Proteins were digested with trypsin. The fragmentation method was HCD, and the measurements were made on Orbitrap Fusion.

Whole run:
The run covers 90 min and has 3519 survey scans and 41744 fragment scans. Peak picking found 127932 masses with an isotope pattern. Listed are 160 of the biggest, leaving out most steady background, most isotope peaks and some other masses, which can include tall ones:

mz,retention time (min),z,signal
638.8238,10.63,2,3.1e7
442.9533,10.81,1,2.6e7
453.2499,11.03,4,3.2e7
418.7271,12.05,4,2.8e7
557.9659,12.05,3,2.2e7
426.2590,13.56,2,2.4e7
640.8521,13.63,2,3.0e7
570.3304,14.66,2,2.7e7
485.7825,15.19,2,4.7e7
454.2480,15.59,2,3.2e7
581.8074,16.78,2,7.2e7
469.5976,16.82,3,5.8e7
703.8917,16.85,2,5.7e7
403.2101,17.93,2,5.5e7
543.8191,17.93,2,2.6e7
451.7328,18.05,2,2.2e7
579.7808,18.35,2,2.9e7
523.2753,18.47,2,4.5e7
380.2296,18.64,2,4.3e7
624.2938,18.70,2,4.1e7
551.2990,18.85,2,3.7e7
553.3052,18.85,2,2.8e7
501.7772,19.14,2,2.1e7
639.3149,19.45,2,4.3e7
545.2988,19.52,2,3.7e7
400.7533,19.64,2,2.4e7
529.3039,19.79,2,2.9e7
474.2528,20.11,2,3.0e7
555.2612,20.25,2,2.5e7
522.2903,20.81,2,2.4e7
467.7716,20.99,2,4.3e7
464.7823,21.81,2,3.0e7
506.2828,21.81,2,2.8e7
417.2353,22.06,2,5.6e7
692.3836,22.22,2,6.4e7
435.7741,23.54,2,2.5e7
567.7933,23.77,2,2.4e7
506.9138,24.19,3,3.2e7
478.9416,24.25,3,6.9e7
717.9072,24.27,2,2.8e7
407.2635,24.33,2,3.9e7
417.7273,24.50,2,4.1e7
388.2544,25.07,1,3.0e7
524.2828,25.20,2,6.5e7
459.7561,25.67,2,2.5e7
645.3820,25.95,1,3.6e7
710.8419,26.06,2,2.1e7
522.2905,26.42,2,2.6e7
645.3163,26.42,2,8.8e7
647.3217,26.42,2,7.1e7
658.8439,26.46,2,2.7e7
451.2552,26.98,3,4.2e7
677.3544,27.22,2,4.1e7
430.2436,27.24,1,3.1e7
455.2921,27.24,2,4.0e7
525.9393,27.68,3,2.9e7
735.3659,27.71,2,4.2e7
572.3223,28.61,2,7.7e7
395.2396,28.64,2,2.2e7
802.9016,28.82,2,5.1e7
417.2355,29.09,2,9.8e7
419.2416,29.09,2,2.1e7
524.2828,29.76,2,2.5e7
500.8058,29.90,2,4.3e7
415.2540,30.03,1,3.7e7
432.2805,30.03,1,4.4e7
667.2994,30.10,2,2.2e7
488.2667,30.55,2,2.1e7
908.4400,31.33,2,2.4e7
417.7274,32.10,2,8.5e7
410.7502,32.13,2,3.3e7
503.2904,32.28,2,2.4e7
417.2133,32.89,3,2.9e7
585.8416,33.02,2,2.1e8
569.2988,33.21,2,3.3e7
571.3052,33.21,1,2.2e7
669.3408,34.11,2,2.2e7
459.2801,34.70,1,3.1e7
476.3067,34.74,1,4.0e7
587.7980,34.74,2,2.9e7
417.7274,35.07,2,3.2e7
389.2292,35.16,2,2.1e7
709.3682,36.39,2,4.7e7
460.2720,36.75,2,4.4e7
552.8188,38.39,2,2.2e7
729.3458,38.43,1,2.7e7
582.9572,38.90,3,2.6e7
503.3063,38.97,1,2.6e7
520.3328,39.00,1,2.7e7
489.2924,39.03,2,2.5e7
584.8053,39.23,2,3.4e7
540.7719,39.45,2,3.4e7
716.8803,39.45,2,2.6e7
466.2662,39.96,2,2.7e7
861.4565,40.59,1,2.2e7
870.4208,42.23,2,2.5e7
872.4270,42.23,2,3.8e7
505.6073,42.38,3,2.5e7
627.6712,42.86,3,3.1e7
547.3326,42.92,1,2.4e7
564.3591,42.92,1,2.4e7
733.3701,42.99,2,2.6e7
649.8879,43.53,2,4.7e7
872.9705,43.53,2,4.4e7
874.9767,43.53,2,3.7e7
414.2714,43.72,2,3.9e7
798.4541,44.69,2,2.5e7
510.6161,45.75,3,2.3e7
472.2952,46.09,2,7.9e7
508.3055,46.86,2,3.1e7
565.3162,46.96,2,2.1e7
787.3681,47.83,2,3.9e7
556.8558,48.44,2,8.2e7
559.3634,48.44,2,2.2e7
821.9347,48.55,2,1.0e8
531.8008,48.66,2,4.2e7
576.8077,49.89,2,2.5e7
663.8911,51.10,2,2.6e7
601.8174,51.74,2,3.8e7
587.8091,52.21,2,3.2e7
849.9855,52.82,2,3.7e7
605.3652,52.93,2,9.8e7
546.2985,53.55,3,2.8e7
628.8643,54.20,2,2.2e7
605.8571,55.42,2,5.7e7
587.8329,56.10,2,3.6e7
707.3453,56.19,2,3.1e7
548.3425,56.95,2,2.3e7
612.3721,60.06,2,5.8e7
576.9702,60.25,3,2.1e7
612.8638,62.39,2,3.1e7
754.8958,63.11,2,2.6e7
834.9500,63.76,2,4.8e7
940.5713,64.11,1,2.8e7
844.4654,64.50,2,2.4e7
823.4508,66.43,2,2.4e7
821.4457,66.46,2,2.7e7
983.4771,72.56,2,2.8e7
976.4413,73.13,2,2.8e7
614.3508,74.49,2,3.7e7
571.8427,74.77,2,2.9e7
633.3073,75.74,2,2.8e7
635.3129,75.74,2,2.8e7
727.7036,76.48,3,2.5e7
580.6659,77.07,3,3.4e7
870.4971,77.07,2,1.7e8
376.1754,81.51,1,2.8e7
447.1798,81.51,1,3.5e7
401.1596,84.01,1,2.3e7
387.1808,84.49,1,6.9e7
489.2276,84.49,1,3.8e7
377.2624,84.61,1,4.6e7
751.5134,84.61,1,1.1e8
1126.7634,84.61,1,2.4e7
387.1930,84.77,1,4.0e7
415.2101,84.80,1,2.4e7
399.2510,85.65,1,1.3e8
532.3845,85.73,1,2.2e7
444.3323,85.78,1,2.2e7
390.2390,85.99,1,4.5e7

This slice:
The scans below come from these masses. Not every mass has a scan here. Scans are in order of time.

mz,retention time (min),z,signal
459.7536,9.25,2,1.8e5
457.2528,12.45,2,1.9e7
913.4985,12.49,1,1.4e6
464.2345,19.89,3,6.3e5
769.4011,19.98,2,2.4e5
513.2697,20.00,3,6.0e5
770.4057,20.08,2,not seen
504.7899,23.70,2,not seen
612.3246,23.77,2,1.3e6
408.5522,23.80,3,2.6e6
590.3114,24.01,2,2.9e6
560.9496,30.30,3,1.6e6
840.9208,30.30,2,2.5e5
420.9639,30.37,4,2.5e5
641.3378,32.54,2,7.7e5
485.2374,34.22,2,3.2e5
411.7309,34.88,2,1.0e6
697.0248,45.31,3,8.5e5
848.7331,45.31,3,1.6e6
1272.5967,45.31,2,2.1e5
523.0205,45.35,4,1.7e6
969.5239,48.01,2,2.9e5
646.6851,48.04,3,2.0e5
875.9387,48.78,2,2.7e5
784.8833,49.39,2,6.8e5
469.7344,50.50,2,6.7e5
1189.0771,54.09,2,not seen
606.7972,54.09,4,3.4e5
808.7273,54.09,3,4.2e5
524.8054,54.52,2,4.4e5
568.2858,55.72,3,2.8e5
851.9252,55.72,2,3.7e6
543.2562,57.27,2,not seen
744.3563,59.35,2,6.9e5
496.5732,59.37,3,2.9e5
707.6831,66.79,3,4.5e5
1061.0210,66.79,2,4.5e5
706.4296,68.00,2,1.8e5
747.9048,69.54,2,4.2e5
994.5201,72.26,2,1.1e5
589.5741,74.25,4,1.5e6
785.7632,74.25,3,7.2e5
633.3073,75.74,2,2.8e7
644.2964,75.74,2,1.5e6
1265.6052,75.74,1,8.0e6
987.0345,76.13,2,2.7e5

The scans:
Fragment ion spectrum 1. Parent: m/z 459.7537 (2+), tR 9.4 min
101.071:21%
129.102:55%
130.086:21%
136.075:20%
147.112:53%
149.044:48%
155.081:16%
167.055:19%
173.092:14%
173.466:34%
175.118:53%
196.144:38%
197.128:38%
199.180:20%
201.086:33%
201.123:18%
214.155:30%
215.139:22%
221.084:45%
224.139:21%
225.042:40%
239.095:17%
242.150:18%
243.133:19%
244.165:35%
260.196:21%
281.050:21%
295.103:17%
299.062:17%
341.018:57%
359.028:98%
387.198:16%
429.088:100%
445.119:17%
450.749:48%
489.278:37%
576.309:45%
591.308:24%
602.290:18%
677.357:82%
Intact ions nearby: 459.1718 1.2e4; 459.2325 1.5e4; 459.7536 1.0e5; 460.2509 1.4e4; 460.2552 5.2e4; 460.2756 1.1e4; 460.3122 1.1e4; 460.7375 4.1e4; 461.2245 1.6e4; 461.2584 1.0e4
Best candidate: QLTSSQVR, near certain, 99%
Interpreted peaks:
- 175.118: y1
- 489.278: y4
- 576.309: y5
- 677.357: y6
- 242.150: b2
- 224.139: b2-18
- 101.071: a1
- 214.155: a2
- 450.749: precursor-18^2

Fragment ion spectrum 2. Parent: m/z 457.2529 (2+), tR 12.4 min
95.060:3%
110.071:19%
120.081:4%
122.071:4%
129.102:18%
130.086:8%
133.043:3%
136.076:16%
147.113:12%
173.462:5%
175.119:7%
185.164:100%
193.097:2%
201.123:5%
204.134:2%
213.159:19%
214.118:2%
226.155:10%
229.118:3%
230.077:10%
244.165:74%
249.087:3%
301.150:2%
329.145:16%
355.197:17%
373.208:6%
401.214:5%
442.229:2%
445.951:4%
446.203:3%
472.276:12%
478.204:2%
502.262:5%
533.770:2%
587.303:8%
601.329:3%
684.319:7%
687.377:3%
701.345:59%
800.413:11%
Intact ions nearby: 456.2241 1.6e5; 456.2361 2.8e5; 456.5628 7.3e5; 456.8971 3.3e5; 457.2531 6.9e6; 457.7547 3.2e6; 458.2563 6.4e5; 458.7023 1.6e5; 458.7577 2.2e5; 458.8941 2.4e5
Best candidate: IVNDVEPK, near certain, 99%
Interpreted peaks:
- 147.113: y1
- 244.165: y2
- 373.208: y3
- 472.276: y4
- 587.303: y5
- 701.345: y6
- 800.413: y7
- 213.159: b2
- 442.229: b4
- 129.102: y1-18
- 130.086: y1-17
- 226.155: y2-18
- 355.197: y3-18
- 684.319: y6-17
- 185.164: a2
- 201.123: int VE-28
- 214.118: int VN
- 229.118: int VE
- 230.077: int ND
- 329.145: int VND

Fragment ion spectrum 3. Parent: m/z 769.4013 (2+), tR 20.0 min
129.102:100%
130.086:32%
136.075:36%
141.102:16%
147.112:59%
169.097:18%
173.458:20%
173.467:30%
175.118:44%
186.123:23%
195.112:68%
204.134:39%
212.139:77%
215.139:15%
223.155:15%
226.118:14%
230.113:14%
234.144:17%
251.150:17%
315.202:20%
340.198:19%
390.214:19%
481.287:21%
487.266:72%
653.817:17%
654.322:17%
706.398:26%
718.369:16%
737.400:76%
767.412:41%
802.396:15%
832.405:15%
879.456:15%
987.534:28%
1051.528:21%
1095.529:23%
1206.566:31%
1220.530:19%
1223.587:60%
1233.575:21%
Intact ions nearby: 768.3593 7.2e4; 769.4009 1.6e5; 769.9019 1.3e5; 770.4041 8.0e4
Best candidate: APVGRPQPM(+15.99)TPWGK, near certain, 99%
Interpreted peaks:
- 147.112: y1
- 204.134: y2
- 390.214: y3
- 487.266: y4
- 832.405: y7
- 169.097: b2
- 481.287: b5
- 706.398: b7
- 1051.528: b10
- 129.102: y1-18
- 130.086: y1-17
- 186.123: y2-18
- 987.534: b10-64
- 141.102: a2
- 737.400: precursor-64^2

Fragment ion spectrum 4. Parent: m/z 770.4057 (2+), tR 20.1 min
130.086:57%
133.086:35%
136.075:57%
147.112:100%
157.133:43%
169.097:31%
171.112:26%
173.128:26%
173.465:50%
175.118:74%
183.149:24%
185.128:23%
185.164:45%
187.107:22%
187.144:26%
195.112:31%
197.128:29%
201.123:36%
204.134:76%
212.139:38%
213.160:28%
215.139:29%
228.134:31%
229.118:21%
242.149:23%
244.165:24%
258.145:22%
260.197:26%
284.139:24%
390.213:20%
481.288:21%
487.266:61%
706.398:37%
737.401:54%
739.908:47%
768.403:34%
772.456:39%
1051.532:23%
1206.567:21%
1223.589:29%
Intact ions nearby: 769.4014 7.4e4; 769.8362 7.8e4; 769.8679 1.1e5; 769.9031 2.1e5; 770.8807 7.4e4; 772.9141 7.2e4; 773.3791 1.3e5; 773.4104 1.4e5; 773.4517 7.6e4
Best candidate: APVGRPQPM(+15.99)TPWGK with an M+2 precursor, near certain, 98%
Interpreted peaks:
- 147.112: y1
- 204.134: y2
- 390.213: y3
- 487.266: y4
- 169.097: b2
- 481.288: b5
- 706.398: b7
- 1051.532: b10
- 130.086: y1-17
- 187.107: y2-17
- 768.403: y7-64
- 737.401: precursor-64^2

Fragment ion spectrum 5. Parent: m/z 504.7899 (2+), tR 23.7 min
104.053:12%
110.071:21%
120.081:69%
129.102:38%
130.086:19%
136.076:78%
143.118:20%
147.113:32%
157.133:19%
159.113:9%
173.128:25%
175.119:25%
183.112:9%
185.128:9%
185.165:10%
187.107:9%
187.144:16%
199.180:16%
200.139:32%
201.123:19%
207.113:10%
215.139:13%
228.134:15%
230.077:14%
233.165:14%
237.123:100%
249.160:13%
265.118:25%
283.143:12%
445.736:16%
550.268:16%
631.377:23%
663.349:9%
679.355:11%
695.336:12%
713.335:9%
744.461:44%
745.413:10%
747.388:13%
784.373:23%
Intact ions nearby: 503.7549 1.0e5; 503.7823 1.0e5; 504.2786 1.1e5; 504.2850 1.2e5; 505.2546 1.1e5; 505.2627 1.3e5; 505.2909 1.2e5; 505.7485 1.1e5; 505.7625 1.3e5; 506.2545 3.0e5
Best candidate: TYLAQTLAK, very likely, 90%
Interpreted peaks:
- 147.113: y1
- 631.377: y6
- 744.461: y7
- 265.118: b2
- 129.102: y1-18
- 130.086: y1-17
- 200.139: y2-18
- 201.123: y2-17
- 237.123: a2
- 136.076: imm(Y)

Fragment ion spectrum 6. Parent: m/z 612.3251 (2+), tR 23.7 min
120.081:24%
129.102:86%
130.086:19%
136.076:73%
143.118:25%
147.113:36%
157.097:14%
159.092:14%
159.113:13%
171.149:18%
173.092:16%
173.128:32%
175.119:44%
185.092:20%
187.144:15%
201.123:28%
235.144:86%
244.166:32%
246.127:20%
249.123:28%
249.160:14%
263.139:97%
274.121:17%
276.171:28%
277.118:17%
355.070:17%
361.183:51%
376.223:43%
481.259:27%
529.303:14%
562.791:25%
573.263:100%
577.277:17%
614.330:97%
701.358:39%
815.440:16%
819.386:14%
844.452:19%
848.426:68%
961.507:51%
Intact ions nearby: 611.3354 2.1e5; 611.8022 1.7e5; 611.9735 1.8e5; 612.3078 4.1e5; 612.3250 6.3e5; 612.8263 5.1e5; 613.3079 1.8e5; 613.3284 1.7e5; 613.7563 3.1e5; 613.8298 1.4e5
Best candidate: VYLFKPDGER, near certain, 99%
Interpreted peaks:
- 175.119: y1
- 361.183: y3
- 573.263: y5
- 701.358: y6
- 848.426: y7
- 961.507: y8
- 481.259: y8^2
- 562.791: y9^2
- 263.139: b2
- 376.223: b3
- 235.144: a2
- 276.171: int FK
- 120.081: imm(F)
- 136.076: imm(Y)

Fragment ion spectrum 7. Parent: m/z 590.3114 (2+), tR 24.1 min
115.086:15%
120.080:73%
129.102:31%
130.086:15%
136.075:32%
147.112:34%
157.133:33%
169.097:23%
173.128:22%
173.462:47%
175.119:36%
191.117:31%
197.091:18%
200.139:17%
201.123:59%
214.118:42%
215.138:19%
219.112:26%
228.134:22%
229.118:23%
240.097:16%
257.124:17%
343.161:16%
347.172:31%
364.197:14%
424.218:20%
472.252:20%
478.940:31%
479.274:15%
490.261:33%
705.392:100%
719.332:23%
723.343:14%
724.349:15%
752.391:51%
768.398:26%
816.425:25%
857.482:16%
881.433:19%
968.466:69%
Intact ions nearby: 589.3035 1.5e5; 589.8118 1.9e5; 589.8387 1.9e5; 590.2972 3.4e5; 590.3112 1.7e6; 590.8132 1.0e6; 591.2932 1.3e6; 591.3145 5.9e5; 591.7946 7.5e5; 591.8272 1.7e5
Best candidate: FAQQPALNYK, near certain, 99%
Interpreted peaks:
- 147.112: y1
- 424.218: y3
- 705.392: y6
- 219.112: b2
- 347.172: b3
- 129.102: y1-18
- 130.086: y1-17
- 816.425: y7-17
- 191.117: a2
- 120.080: imm(F)
- 136.075: imm(Y)

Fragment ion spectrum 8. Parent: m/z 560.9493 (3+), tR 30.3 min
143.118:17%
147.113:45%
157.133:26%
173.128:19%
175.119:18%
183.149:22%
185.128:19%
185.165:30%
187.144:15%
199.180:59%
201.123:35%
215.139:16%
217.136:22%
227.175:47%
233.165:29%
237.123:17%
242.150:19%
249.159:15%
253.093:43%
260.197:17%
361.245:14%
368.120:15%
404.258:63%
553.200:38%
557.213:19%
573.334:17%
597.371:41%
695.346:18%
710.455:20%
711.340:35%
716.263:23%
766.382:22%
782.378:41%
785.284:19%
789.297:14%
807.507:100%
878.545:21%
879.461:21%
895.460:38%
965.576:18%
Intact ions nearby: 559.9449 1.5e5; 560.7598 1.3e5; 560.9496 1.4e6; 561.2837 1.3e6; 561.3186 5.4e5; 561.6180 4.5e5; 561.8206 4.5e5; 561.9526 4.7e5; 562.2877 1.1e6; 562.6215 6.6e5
Best candidate: DHDANYSAPLHVTLK, near certain, 99%
Interpreted peaks:
- 147.113: y1
- 260.197: y2
- 361.245: y3
- 597.371: y5
- 710.455: y6
- 807.507: y7
- 404.258: y7^2
- 878.545: y8
- 965.576: y9
- 253.093: b2
- 368.120: b3
- 553.200: b5
- 716.263: b6
- 785.284: b7-18
- 173.128: int VT-28
- 187.144: int TL-28
- 201.123: int VT
- 215.139: int TL

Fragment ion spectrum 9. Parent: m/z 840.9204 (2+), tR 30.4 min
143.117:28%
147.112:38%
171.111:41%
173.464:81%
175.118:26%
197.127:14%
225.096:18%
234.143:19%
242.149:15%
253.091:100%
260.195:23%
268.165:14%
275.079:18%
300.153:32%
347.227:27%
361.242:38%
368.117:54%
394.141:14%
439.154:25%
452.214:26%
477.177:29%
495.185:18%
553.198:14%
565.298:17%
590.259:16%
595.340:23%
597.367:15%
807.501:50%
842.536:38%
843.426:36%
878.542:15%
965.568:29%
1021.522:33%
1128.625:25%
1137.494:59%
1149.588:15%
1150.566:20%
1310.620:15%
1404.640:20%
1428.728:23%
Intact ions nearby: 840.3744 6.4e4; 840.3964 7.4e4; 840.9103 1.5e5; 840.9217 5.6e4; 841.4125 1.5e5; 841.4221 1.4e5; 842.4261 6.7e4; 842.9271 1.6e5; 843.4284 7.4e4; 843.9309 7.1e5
Same neutral mass as scan 8, in a different charge state and at about the same time. The peaks in common include scan 8's b5, y1, y2, y3, y5, y7, y8 and y9.
Best candidate: DHDANYSAPLHVTLK, near certain, 99%
Interpreted peaks:
- 147.112: y1
- 260.195: y2
- 361.242: y3
- 597.367: y5
- 807.501: y7
- 878.542: y8
- 965.568: y9
- 1128.625: y10
- 1428.728: y13
- 253.091: b2
- 368.117: b3
- 439.154: b4
- 553.198: b5
- 225.096: a2

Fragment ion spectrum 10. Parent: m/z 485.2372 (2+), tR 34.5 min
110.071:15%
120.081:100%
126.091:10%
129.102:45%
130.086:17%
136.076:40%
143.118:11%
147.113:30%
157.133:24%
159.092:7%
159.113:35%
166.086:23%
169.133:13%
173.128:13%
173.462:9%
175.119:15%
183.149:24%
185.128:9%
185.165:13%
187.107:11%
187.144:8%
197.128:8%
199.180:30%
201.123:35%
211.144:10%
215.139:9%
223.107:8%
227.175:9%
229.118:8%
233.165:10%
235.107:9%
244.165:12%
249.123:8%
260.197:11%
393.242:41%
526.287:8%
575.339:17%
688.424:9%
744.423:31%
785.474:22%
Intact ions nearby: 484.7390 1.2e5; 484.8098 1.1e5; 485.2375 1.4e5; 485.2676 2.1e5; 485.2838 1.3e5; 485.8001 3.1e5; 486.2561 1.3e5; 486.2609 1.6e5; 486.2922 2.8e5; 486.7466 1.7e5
Best candidate: FDEFGNLK, very likely, 90%
Interpreted peaks:
- 147.113: y1
- 260.197: y2
- 129.102: y1-18
- 130.086: y1-17
- 235.107: a2
- 120.081: imm(F)

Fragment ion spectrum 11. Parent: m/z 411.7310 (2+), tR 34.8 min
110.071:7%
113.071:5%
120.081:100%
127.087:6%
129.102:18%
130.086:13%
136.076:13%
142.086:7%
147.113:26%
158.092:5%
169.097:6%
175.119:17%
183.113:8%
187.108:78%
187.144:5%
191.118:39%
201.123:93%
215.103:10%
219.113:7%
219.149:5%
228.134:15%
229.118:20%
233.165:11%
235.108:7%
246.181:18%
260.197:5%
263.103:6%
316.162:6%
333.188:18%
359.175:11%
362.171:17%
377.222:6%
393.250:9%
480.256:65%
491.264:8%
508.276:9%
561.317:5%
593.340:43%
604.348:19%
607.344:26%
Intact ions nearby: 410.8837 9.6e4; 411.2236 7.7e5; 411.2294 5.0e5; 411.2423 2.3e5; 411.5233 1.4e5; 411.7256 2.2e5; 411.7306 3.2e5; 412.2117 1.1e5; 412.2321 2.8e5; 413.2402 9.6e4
Best candidate: AFLNMVK, very likely, 90%
Interpreted peaks:
- 147.113: y1
- 246.181: y2
- 377.222: y3
- 491.264: y4
- 604.348: y5
- 219.113: b2
- 129.102: y1-18
- 130.086: y1-17
- 191.118: a2
- 359.175: int LNM
- 120.081: imm(F)

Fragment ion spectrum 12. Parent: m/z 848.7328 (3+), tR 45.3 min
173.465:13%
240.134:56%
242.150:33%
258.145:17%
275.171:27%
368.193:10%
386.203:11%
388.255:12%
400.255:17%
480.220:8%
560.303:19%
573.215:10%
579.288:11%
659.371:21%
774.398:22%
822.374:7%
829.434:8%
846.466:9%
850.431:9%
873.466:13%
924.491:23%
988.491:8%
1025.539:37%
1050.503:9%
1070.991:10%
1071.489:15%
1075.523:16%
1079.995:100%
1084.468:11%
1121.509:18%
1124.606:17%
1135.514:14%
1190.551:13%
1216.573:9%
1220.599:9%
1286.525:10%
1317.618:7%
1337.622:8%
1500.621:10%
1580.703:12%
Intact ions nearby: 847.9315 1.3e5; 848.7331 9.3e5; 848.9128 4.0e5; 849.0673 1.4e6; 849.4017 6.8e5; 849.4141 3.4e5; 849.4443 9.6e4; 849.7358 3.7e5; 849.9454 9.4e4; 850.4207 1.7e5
Best candidate: GSLQPGTSHVNEFDSDVDVGDLQK, near certain, 99%
Interpreted peaks:
- 275.171: y2
- 388.255: y3
- 560.303: y5
- 659.371: y6
- 774.398: y7
- 873.466: y8
- 988.491: y9
- 1075.523: y10
- 1190.551: y11
- 1337.622: y12
- 1580.703: y14
- 1079.995: y20^2
- 258.145: b3
- 386.203: b4
- 1135.514: b22^2
- 1070.991: y20-18^2
- 1071.489: y20-17^2
- 240.134: b3-18
- 368.193: b4-18
- 242.150: int LQ
- 480.220: int HVNE
- 579.288: int PGTSHV

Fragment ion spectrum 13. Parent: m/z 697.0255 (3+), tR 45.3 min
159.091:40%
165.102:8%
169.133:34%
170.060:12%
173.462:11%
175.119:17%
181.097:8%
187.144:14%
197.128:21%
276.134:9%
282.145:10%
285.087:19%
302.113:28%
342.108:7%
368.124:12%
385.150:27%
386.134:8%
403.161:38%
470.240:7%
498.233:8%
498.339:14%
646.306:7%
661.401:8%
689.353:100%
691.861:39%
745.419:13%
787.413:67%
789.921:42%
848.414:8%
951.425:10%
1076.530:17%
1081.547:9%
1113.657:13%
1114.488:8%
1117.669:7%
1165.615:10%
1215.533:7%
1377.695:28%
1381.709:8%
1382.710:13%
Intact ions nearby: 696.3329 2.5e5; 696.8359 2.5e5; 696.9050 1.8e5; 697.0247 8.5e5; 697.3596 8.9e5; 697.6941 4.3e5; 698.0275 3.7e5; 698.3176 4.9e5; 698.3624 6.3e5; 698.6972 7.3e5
Best candidate: WDTIPVPDEYKEEALKR, very likely, 90%
Interpreted peaks:
- 175.119: y1
- 745.419: y6
- 1165.615: y9
- 1377.695: y11
- 689.353: y11^2
- 787.413: y13^2
- 302.113: b2
- 403.161: b3
- 385.150: b3-18
- 498.233: b4-18
- 169.133: int PV-28
- 197.128: int PV
- 159.091: imm(W)

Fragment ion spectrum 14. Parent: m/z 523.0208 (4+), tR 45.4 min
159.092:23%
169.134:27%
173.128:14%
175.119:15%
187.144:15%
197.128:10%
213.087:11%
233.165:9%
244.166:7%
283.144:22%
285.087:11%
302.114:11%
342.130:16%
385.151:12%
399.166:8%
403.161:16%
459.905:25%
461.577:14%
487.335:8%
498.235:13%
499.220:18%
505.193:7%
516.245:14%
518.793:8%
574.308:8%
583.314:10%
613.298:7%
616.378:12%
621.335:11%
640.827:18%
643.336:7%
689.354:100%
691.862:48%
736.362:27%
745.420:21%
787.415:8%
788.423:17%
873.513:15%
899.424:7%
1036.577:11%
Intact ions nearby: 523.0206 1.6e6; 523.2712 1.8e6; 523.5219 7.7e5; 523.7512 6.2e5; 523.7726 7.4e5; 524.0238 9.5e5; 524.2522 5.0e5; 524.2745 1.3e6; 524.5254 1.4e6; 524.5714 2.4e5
The same neutral mass as scan 13, at another charge and at about the same time. Shared peaks include scan 13's b2, b3, y1, y6, y11^2 and y13^2.
Best candidate: WDTIPVPDEYKEEALKR, near certain, 99%
Interpreted peaks:
- 175.119: y1
- 487.335: y4
- 616.378: y5
- 745.420: y6
- 873.513: y7
- 1036.577: y8
- 518.793: y8^2
- 583.314: y9^2
- 640.827: y10^2
- 689.354: y11^2
- 459.905: y11^3
- 787.415: y13^2
- 302.114: b2
- 403.161: b3
- 516.245: b4
- 613.298: b5
- 574.308: y9-18^2
- 385.151: b3-18
- 498.235: b4-18
- 169.134: int PV-28
- 197.128: int PV
- 213.087: int PD
- 342.130: int PDE
- 505.193: int PDEY
- 159.092: imm(W)

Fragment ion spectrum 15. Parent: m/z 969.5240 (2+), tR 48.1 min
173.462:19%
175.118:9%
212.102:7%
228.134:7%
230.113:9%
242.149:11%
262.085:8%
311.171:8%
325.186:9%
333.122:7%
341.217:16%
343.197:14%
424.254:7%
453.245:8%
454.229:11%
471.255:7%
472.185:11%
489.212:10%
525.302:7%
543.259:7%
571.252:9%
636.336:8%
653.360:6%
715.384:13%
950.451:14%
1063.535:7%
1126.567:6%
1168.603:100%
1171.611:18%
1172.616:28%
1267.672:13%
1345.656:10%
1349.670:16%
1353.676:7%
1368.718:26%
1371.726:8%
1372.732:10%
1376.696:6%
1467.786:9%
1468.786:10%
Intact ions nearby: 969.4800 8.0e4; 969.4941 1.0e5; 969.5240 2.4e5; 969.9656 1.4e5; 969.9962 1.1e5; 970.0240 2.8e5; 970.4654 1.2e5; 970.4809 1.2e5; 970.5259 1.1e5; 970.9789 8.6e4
Best candidate: QTLQVTVPAGIDNGQQIR, very likely, 90%
Interpreted peaks:
- 175.118: y1
- 715.384: y6
- 1168.603: y11
- 1267.672: y12
- 1368.718: y13
- 1467.786: y14
- 230.113: b2
- 343.197: b3
- 471.255: b4
- 212.102: b2-18
- 325.186: b3-18
- 453.245: b4-18
- 454.229: b4-17
- 653.360: b6-18
- 228.134: int QV
- 242.149: int LQ
- 341.217: int LQV
- 1468.786: y14 M+1

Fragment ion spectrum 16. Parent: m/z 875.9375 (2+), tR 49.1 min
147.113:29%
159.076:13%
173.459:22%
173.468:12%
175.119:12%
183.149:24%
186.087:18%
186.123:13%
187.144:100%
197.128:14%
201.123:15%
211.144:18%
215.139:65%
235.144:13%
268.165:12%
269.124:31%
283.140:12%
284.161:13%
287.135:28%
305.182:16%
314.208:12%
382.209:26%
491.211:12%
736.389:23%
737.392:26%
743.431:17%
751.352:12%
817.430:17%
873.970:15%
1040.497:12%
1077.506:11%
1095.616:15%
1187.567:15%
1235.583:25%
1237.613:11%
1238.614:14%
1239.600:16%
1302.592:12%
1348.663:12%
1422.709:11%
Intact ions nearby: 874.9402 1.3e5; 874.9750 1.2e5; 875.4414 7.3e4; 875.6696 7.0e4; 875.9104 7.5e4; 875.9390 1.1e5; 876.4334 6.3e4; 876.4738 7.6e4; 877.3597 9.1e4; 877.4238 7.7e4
Best candidate: GQTIISASGDTLLGGDDK with an M+3 precursor, very likely, 90%
Interpreted peaks:
- 147.113: y1
- 491.211: y5
- 1077.506: y11
- 1235.583: y13
- 1348.663: y14
- 186.087: b2
- 287.135: b3
- 269.124: b3-18
- 382.209: b4-18
- 314.208: int IIS

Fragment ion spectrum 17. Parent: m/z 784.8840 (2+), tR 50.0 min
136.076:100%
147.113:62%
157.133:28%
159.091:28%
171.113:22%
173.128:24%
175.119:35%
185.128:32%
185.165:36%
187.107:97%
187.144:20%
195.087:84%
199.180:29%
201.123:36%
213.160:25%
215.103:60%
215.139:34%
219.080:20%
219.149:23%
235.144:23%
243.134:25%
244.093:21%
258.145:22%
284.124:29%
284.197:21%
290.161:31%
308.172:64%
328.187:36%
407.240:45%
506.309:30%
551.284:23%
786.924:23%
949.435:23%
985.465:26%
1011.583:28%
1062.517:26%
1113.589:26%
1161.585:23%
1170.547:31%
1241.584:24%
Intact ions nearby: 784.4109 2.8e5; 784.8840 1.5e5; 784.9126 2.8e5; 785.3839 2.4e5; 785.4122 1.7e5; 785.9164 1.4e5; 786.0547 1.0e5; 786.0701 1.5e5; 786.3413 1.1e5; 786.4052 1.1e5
Best candidate: DVLAGQSEFAFQEK, very likely, 90%
Interpreted peaks:
- 147.113: y1
- 551.284: y4
- 985.465: y8
- 1170.547: y10
- 1241.584: y11
- 215.103: b2
- 328.187: b3
- 258.145: y2-18
- 187.107: a2
- 284.197: int VLA
Probably mixed in: HGIVVLAEGVMDAEK/2 at m/z 784.41, with b2 195.087, b3 308.172, b4 407.240, b5 506.309, y9 949.435, y10 1062.517, y11 1161.585

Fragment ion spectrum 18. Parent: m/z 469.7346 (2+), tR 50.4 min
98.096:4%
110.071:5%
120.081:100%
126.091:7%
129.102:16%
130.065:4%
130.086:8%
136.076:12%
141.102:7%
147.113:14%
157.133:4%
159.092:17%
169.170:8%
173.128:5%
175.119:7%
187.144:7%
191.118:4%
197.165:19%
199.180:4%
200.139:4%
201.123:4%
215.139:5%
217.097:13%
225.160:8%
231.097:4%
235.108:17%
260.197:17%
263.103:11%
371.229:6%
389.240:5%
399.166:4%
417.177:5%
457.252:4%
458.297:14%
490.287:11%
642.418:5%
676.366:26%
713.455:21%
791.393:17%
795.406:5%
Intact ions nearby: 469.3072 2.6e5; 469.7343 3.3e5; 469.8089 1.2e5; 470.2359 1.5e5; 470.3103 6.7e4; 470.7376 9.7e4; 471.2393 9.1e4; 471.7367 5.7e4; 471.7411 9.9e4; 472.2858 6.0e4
Best candidate: FDWTELK, near certain, 99%
Interpreted peaks:
- 147.113: y1
- 260.197: y2
- 389.240: y3
- 490.287: y4
- 676.366: y5
- 791.393: y6
- 263.103: b2
- 129.102: y1-18
- 130.086: y1-17
- 371.229: y3-18
- 235.108: a2
- 231.097: int TE
- 399.166: int WTE-18
- 417.177: int WTE
- 120.081: imm(F)
- 159.092: imm(W)

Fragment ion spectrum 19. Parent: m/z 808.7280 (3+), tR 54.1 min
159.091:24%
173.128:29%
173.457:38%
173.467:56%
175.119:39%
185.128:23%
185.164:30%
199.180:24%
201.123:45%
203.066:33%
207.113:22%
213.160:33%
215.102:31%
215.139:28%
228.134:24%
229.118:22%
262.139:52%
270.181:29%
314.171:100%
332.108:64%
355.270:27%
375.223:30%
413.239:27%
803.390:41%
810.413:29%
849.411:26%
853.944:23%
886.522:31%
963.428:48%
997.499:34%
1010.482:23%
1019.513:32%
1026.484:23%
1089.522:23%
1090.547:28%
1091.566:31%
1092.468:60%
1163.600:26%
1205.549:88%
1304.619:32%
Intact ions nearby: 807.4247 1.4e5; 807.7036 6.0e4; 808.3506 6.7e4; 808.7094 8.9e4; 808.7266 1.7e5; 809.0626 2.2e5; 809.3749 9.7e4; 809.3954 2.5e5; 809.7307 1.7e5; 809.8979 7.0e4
Best candidate: SDEVDATHSPSFHQIEGLVIDK, very likely, 90%
Interpreted peaks:
- 262.139: y2
- 375.223: y3
- 886.522: y8
- 853.944: y15^2
- 997.499: y18^2
- 203.066: b2
- 332.108: b3

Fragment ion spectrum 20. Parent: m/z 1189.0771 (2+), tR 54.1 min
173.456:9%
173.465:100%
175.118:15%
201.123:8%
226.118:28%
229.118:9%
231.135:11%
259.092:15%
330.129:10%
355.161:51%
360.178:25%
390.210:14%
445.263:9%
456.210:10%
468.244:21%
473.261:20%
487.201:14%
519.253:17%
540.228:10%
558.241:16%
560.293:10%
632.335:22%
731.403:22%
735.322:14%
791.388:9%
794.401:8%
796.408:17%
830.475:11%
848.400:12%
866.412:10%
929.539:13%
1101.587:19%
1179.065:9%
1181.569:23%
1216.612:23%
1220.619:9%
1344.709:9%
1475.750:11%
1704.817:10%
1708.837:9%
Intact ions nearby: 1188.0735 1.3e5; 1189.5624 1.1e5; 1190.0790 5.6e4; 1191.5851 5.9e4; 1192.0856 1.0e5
Best candidate: EVEEAIDNMKDGDVVVLENTR with an M+2 precursor, near certain, 99%
Interpreted peaks:
- 175.118: y1
- 390.210: y3
- 519.253: y4
- 632.335: y5
- 731.403: y6
- 830.475: y7
- 929.539: y8
- 1101.587: y10
- 1216.612: y11
- 1344.709: y12
- 1475.750: y13
- 1704.817: y15
- 229.118: b2
- 487.201: b4
- 558.241: b5
- 540.228: b5-18
- 201.123: a2
- 1179.065: precursor-18^2
- 330.129: int EEA

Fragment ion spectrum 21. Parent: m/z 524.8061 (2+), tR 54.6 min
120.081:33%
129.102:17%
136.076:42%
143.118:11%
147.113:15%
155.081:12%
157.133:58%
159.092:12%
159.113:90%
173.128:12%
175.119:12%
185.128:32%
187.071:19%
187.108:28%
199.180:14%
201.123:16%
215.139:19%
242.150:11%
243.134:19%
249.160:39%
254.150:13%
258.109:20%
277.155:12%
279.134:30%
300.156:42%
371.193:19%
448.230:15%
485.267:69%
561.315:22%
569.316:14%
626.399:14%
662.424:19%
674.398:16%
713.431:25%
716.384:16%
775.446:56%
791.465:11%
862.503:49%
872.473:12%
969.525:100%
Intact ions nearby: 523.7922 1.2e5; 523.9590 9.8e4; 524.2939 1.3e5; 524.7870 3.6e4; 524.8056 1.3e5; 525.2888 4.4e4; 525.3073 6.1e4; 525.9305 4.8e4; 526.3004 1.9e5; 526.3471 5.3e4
Best candidate: SVAEAFAILK, very likely, 90%
Interpreted peaks:
- 147.113: y1
- 662.424: y6
- 791.465: y7
- 862.503: y8
- 187.108: b2
- 129.102: y1-18
- 159.113: a2
- 300.156: int VAE
- 371.193: int VAEA
- 120.081: imm(F)

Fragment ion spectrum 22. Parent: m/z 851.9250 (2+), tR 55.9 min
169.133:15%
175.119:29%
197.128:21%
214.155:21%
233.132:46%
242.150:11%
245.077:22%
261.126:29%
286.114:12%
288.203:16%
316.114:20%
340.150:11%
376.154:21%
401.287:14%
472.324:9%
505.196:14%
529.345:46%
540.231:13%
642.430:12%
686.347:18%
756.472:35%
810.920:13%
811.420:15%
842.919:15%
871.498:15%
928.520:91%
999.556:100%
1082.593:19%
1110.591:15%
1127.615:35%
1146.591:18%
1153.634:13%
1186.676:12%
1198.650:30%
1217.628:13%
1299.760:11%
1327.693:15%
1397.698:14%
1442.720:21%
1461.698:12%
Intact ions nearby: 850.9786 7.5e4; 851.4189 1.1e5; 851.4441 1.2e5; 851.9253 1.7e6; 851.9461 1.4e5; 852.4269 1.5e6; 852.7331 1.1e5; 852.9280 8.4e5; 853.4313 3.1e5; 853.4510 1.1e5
Best candidate: M(+15.99)LDEAQAGDNIGALLR, very likely, 90%
Interpreted peaks:
- 175.119: y1
- 288.203: y2
- 401.287: y3
- 472.324: y4
- 529.345: y5
- 642.430: y6
- 756.472: y7
- 871.498: y8
- 928.520: y9
- 999.556: y10
- 1127.615: y11
- 1198.650: y12
- 1327.693: y13
- 1442.720: y14
- 261.126: b2
- 376.154: b3
- 505.196: b4
- 1110.591: y11-17
- 197.128: b2-64
- 233.132: a2
- 842.919: precursor-18^2
- 242.150: int IGA
- 245.077: int DE
- 316.114: int DEA

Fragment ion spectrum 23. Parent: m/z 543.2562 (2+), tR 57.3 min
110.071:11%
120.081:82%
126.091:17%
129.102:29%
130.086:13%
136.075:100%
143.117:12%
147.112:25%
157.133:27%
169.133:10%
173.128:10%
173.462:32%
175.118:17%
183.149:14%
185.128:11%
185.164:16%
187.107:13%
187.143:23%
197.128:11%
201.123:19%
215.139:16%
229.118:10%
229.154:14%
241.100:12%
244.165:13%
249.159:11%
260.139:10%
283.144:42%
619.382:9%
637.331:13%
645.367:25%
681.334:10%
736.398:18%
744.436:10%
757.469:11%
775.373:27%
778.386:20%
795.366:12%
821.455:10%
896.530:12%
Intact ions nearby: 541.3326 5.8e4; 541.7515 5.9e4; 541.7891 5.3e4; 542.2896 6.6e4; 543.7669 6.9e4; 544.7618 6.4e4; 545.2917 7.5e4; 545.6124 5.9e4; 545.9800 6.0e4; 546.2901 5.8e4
Best candidate: YFDIDAWR, very likely, 90%
Interpreted peaks:
- 175.118: y1
- 775.373: y6
- 283.144: a2
- 120.081: imm(F)
- 136.075: imm(Y)

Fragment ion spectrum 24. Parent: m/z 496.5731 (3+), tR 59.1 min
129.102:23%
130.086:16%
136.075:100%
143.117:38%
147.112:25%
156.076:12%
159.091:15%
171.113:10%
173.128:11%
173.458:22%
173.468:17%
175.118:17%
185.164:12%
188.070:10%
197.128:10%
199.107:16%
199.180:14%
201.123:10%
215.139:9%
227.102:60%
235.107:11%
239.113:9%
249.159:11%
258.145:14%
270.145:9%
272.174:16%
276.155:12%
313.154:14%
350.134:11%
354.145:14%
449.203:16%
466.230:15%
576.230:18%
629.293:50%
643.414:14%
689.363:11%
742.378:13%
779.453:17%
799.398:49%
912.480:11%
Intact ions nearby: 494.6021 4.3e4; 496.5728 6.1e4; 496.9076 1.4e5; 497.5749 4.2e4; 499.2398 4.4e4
Best candidate: EGYPEIGLYW(+3.99)EK, very likely, 90%
Interpreted peaks:
- 147.112: y1
- 276.155: y2
- 466.230: y3
- 629.293: y4
- 742.378: y5
- 799.398: y6
- 912.480: y7
- 350.134: b3
- 576.230: b5
- 129.102: y1-18
- 130.086: y1-17
- 258.145: y2-18
- 449.203: y3-17
- 143.117: int IG-28
- 171.113: int IG
- 199.107: int PE-28
- 227.102: int PE
- 354.145: int YW(+3.99)
- 136.075: imm(Y)
- 159.091: imm(W)

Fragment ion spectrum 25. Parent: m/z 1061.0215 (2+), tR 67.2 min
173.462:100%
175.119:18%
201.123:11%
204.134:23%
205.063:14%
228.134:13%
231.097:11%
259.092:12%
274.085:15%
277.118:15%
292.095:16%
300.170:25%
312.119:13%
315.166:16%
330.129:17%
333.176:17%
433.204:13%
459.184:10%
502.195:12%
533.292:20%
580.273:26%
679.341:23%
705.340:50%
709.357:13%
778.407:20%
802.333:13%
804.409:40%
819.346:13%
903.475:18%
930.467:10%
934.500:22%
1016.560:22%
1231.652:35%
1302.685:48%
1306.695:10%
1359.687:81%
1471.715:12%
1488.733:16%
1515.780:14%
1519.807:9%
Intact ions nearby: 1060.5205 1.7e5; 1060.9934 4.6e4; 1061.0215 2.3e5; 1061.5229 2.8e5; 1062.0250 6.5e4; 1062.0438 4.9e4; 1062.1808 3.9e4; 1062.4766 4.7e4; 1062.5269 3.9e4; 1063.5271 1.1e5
Best candidate: EEAFENVASQLVVGDTVEGK, near certain, 99%
Interpreted peaks:
- 204.134: y2
- 333.176: y3
- 533.292: y5
- 705.340: y7
- 804.409: y8
- 903.475: y9
- 1016.560: y10
- 1231.652: y12
- 1302.685: y13
- 259.092: b2
- 330.129: b3
- 819.346: b7
- 315.166: y3-18
- 312.119: b3-18
- 459.184: b4-18
- 231.097: a2
- 201.123: int TV
- 277.118: int FE
Probably mixed in: GM(+15.99)SLNLEPDNVGVVVFGNDK/2 at m/z 1060.52, with b2 205.063, b3 292.095, y4 433.204, y5 580.273, y6 679.341, y7 778.407, y9 934.500, y13 1359.687, y14 1488.733

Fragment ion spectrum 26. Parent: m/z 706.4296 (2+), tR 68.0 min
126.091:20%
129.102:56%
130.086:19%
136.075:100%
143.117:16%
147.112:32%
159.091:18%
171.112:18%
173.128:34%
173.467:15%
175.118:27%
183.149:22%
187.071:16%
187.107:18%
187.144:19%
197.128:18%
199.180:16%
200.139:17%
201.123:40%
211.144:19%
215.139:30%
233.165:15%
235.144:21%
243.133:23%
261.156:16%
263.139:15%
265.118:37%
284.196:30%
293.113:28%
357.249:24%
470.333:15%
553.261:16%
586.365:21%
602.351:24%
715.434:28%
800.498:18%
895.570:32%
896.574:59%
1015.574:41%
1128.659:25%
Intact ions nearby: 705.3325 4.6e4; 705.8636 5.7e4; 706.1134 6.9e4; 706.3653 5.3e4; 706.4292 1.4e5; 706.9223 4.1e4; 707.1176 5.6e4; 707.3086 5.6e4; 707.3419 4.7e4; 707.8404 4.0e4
Best candidate: LGILSNVIGSTPLK, near certain, 99%
Interpreted peaks:
- 147.112: y1
- 357.249: y3
- 602.351: y6
- 715.434: y7
- 1015.574: y10
- 1128.659: y11
- 171.112: b2
- 284.196: b3
- 129.102: y1-18
- 130.086: y1-17
- 143.117: a2

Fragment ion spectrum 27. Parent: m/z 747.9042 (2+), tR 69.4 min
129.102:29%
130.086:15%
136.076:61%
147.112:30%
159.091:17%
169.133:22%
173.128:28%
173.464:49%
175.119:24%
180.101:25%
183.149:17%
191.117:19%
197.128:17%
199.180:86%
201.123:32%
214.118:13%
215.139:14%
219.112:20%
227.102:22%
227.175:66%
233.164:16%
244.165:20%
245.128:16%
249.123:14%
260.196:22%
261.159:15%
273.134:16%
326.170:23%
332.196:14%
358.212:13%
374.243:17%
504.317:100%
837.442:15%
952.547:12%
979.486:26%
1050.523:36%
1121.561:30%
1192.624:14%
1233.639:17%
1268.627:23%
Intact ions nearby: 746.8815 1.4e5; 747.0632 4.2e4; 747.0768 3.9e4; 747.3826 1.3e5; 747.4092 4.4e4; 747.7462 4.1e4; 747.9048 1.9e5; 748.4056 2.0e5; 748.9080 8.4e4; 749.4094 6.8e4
Best candidate: ILFAASEC(+57.02)VPFIK, near certain, 99%
Interpreted peaks:
- 147.112: y1
- 260.196: y2
- 504.317: y4
- 979.486: y8
- 1050.523: y9
- 1121.561: y10
- 1268.627: y11
- 227.175: b2
- 374.243: b3
- 129.102: y1-18
- 130.086: y1-17
- 199.180: a2
- 169.133: int VP-28
- 191.117: int FA-28
- 197.128: int VP
- 219.112: int FA
- 233.164: int LF-28
- 245.128: int PF
- 261.159: int LF
- 332.196: int LFA
- 358.212: int PFI

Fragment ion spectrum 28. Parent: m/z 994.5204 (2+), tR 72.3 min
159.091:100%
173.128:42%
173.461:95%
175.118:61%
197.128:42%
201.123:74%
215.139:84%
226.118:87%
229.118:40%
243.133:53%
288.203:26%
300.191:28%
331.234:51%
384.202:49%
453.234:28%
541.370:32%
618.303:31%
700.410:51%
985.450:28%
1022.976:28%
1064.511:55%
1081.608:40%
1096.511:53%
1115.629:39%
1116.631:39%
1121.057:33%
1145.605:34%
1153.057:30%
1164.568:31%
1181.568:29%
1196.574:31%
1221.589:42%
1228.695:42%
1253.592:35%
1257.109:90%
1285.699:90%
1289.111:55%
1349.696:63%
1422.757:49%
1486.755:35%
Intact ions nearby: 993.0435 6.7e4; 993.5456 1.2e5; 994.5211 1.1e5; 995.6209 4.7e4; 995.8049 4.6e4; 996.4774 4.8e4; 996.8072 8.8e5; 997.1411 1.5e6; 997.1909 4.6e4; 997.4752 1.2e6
Best candidate: TVVWNGPM(+15.99)GVFENPILAK, toss-up, 55%
Interpreted peaks:
- 331.234: y3
- 541.370: y5
- 201.123: b2
- 300.191: b3
- 173.128: a2
- 159.091: imm(W)

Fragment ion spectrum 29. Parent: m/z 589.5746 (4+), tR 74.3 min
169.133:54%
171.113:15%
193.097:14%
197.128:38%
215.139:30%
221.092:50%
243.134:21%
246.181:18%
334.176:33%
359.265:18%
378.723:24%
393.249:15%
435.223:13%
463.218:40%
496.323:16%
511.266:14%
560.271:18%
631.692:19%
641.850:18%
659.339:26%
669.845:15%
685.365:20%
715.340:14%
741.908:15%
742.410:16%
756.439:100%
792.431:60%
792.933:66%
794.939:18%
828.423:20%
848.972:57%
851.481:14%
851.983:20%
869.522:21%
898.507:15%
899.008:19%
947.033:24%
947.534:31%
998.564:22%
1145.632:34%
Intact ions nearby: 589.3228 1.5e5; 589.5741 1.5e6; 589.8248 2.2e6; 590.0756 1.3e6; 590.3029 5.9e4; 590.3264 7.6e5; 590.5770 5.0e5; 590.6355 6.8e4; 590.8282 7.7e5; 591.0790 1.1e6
Best candidate: YGIEPVITLSHFEIPYHLVK, near certain, 99%
Interpreted peaks:
- 246.181: y2
- 359.265: y3
- 496.323: y4
- 756.439: y6
- 378.723: y6^2
- 869.522: y7
- 998.564: y8
- 1145.632: y9
- 641.850: y10^2
- 685.365: y11^2
- 741.908: y12^2
- 792.431: y13^2
- 848.972: y14^2
- 898.507: y15^2
- 947.033: y16^2
- 631.692: y16^3
- 221.092: b2
- 334.176: b3
- 463.218: b4
- 560.271: b5
- 659.339: b6
- 193.097: a2
- 435.223: a4
- 169.133: int PV-28
- 171.113: int GI
- 197.128: int PV
- 215.139: int IT
- 243.134: int IE
- 511.266: int IPYH
- 742.410: y12^2 M+1
- 792.933: y13^2 M+1
- 899.008: y15^2 M+1
- 947.534: y16^2 M+1

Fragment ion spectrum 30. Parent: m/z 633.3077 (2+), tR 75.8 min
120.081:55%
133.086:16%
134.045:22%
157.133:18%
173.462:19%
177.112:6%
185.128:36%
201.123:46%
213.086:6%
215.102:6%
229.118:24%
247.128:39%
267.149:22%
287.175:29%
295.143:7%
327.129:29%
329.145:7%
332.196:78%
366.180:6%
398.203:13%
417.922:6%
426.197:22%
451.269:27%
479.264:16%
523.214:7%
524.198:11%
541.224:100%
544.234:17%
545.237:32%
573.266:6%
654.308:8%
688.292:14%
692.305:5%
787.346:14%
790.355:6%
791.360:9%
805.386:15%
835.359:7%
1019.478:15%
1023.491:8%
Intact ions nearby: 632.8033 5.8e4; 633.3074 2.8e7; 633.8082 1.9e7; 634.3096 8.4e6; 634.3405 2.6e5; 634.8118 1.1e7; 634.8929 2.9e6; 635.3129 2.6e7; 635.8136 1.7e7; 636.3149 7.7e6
Best candidate: LAFFPDNVDLD, near certain, 99%
Interpreted peaks:
- 134.045: y1
- 247.128: y2
- 787.346: y7
- 185.128: b2
- 332.196: b3
- 479.264: b4
- 805.386: b7
- 1019.478: b9
- 229.118: y2-18
- 157.133: a2
- 451.269: a4
- 213.086: int PD
- 215.102: int VD
- 267.149: int FF-28
- 295.143: int FF
- 327.129: int PDN
- 329.145: int DNV
- 366.180: int AFF
- 426.197: int PDNV
- 541.224: int PDNVD
- 654.308: int PDNVDL
- 120.081: imm(F)

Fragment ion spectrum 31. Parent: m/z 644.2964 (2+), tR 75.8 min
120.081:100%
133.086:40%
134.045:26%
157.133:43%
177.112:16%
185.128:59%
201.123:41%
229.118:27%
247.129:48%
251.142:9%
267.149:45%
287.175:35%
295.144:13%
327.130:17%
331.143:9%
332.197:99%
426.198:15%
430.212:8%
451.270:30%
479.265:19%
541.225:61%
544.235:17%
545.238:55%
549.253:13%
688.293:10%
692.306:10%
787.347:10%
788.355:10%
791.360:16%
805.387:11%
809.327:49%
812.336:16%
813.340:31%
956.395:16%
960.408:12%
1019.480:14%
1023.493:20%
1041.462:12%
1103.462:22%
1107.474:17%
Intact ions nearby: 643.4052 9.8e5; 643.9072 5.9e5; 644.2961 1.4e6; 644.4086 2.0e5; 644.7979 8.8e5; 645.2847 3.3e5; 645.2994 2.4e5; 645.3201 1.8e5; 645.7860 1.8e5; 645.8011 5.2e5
Compared with scan 30, this peptide measures about 21.98 Da heavier. The peaks in common include scan 30's b2, b3, b4, b7, y1 and y2. Moved by the same mass: scan 30's b9 to 1041.462, y7 to 809.327.
Best candidate: LAFFPDNVDLD plus a sodium ion in place of a proton (+21.982 Da), site not determined, very likely, 90%
Interpreted peaks:
- 134.045: y1
- 247.129: y2
- 809.327: y7
- 956.395: y8
- 1103.462: y9
- 185.128: b2
- 332.197: b3
- 479.265: b4
- 805.387: b7
- 1041.462: b9
- 229.118: y2-18
- 788.355: b7-17
- 157.133: a2
- 451.270: a4
- 267.149: int FF-28
- 295.144: int FF
- 327.130: int PDN
- 426.198: int PDNV
- 120.081: imm(F)

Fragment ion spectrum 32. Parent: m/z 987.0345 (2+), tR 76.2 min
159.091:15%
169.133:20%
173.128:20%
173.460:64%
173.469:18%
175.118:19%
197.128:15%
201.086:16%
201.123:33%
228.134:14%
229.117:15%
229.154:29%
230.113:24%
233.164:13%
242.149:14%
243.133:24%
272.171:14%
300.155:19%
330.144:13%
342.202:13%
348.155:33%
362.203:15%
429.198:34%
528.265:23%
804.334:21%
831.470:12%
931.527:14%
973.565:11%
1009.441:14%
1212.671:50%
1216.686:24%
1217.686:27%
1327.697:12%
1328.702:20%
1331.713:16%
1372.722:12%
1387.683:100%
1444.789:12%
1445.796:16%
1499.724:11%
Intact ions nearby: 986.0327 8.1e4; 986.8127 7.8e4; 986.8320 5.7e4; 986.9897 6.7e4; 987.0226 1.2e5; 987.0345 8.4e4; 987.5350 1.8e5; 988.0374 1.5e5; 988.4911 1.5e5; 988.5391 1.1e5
Best candidate: TVVWNGPMGVFENPILAK with an M+1 precursor, toss-up, 40%; alternatively ADIEVLDDEAVLFKGLPK with an M+1 precursor, long shot, 25%; alternatively TVVWN(+0.98)GPMGVFENPILAK, long shot, 10%
Interpreted peaks for the first candidate:
- 931.527: y8
- 1372.722: y13
- 201.123: b2
- 173.128: a2
- 159.091: imm(W)

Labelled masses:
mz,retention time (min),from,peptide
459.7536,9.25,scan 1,QLTSSQVR
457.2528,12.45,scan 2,IVNDVEPK
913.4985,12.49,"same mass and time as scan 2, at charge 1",IVNDVEPK
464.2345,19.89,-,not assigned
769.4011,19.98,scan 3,APVGRPQPM(+15.99)TPWGK
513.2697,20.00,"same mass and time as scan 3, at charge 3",APVGRPQPM(+15.99)TPWGK
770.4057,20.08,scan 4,APVGRPQPM(+15.99)TPWGK with an M+2 precursor
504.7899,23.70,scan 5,TYLAQTLAK
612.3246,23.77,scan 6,VYLFKPDGER
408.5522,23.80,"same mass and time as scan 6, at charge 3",VYLFKPDGER
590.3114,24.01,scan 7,FAQQPALNYK
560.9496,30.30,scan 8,DHDANYSAPLHVTLK
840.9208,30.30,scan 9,DHDANYSAPLHVTLK
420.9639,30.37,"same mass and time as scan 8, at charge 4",DHDANYSAPLHVTLK
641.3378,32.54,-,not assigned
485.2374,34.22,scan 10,FDEFGNLK
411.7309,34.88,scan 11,AFLNMVK
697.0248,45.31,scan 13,WDTIPVPDEYKEEALKR
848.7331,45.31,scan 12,GSLQPGTSHVNEFDSDVDVGDLQK
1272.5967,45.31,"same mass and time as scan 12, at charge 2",GSLQPGTSHVNEFDSDVDVGDLQK
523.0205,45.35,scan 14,WDTIPVPDEYKEEALKR
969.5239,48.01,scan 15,QTLQVTVPAGIDNGQQIR
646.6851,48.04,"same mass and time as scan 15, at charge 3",QTLQVTVPAGIDNGQQIR
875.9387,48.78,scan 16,GQTIISASGDTLLGGDDK with an M+3 precursor
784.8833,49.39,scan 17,DVLAGQSEFAFQEK
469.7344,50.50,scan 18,FDWTELK
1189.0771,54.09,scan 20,EVEEAIDNMKDGDVVVLENTR with an M+2 precursor
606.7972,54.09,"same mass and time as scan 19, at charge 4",SDEVDATHSPSFHQIEGLVIDK
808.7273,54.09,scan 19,SDEVDATHSPSFHQIEGLVIDK
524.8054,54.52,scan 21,SVAEAFAILK
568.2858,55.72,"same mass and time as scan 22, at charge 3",M(+15.99)LDEAQAGDNIGALLR
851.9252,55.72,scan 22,M(+15.99)LDEAQAGDNIGALLR
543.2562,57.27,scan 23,YFDIDAWR
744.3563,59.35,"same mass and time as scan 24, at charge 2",EGYPEIGLYW(+3.99)EK
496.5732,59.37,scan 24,EGYPEIGLYW(+3.99)EK
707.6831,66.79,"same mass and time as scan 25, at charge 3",EEAFENVASQLVVGDTVEGK
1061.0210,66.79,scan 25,EEAFENVASQLVVGDTVEGK
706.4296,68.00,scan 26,LGILSNVIGSTPLK
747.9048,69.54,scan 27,ILFAASEC(+57.02)VPFIK
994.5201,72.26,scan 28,TVVWNGPM(+15.99)GVFENPILAK (uncertain)
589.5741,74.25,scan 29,YGIEPVITLSHFEIPYHLVK
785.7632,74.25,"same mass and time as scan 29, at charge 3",YGIEPVITLSHFEIPYHLVK
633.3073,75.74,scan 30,LAFFPDNVDLD
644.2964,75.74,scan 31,"LAFFPDNVDLD, carrying a sodium ion in place of a proton (+21.982 Da) at an undetermined site"
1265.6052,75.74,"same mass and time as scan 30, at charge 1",LAFFPDNVDLD
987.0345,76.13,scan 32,TVVWNGPMGVFENPILAK with an M+1 precursor (only a guess)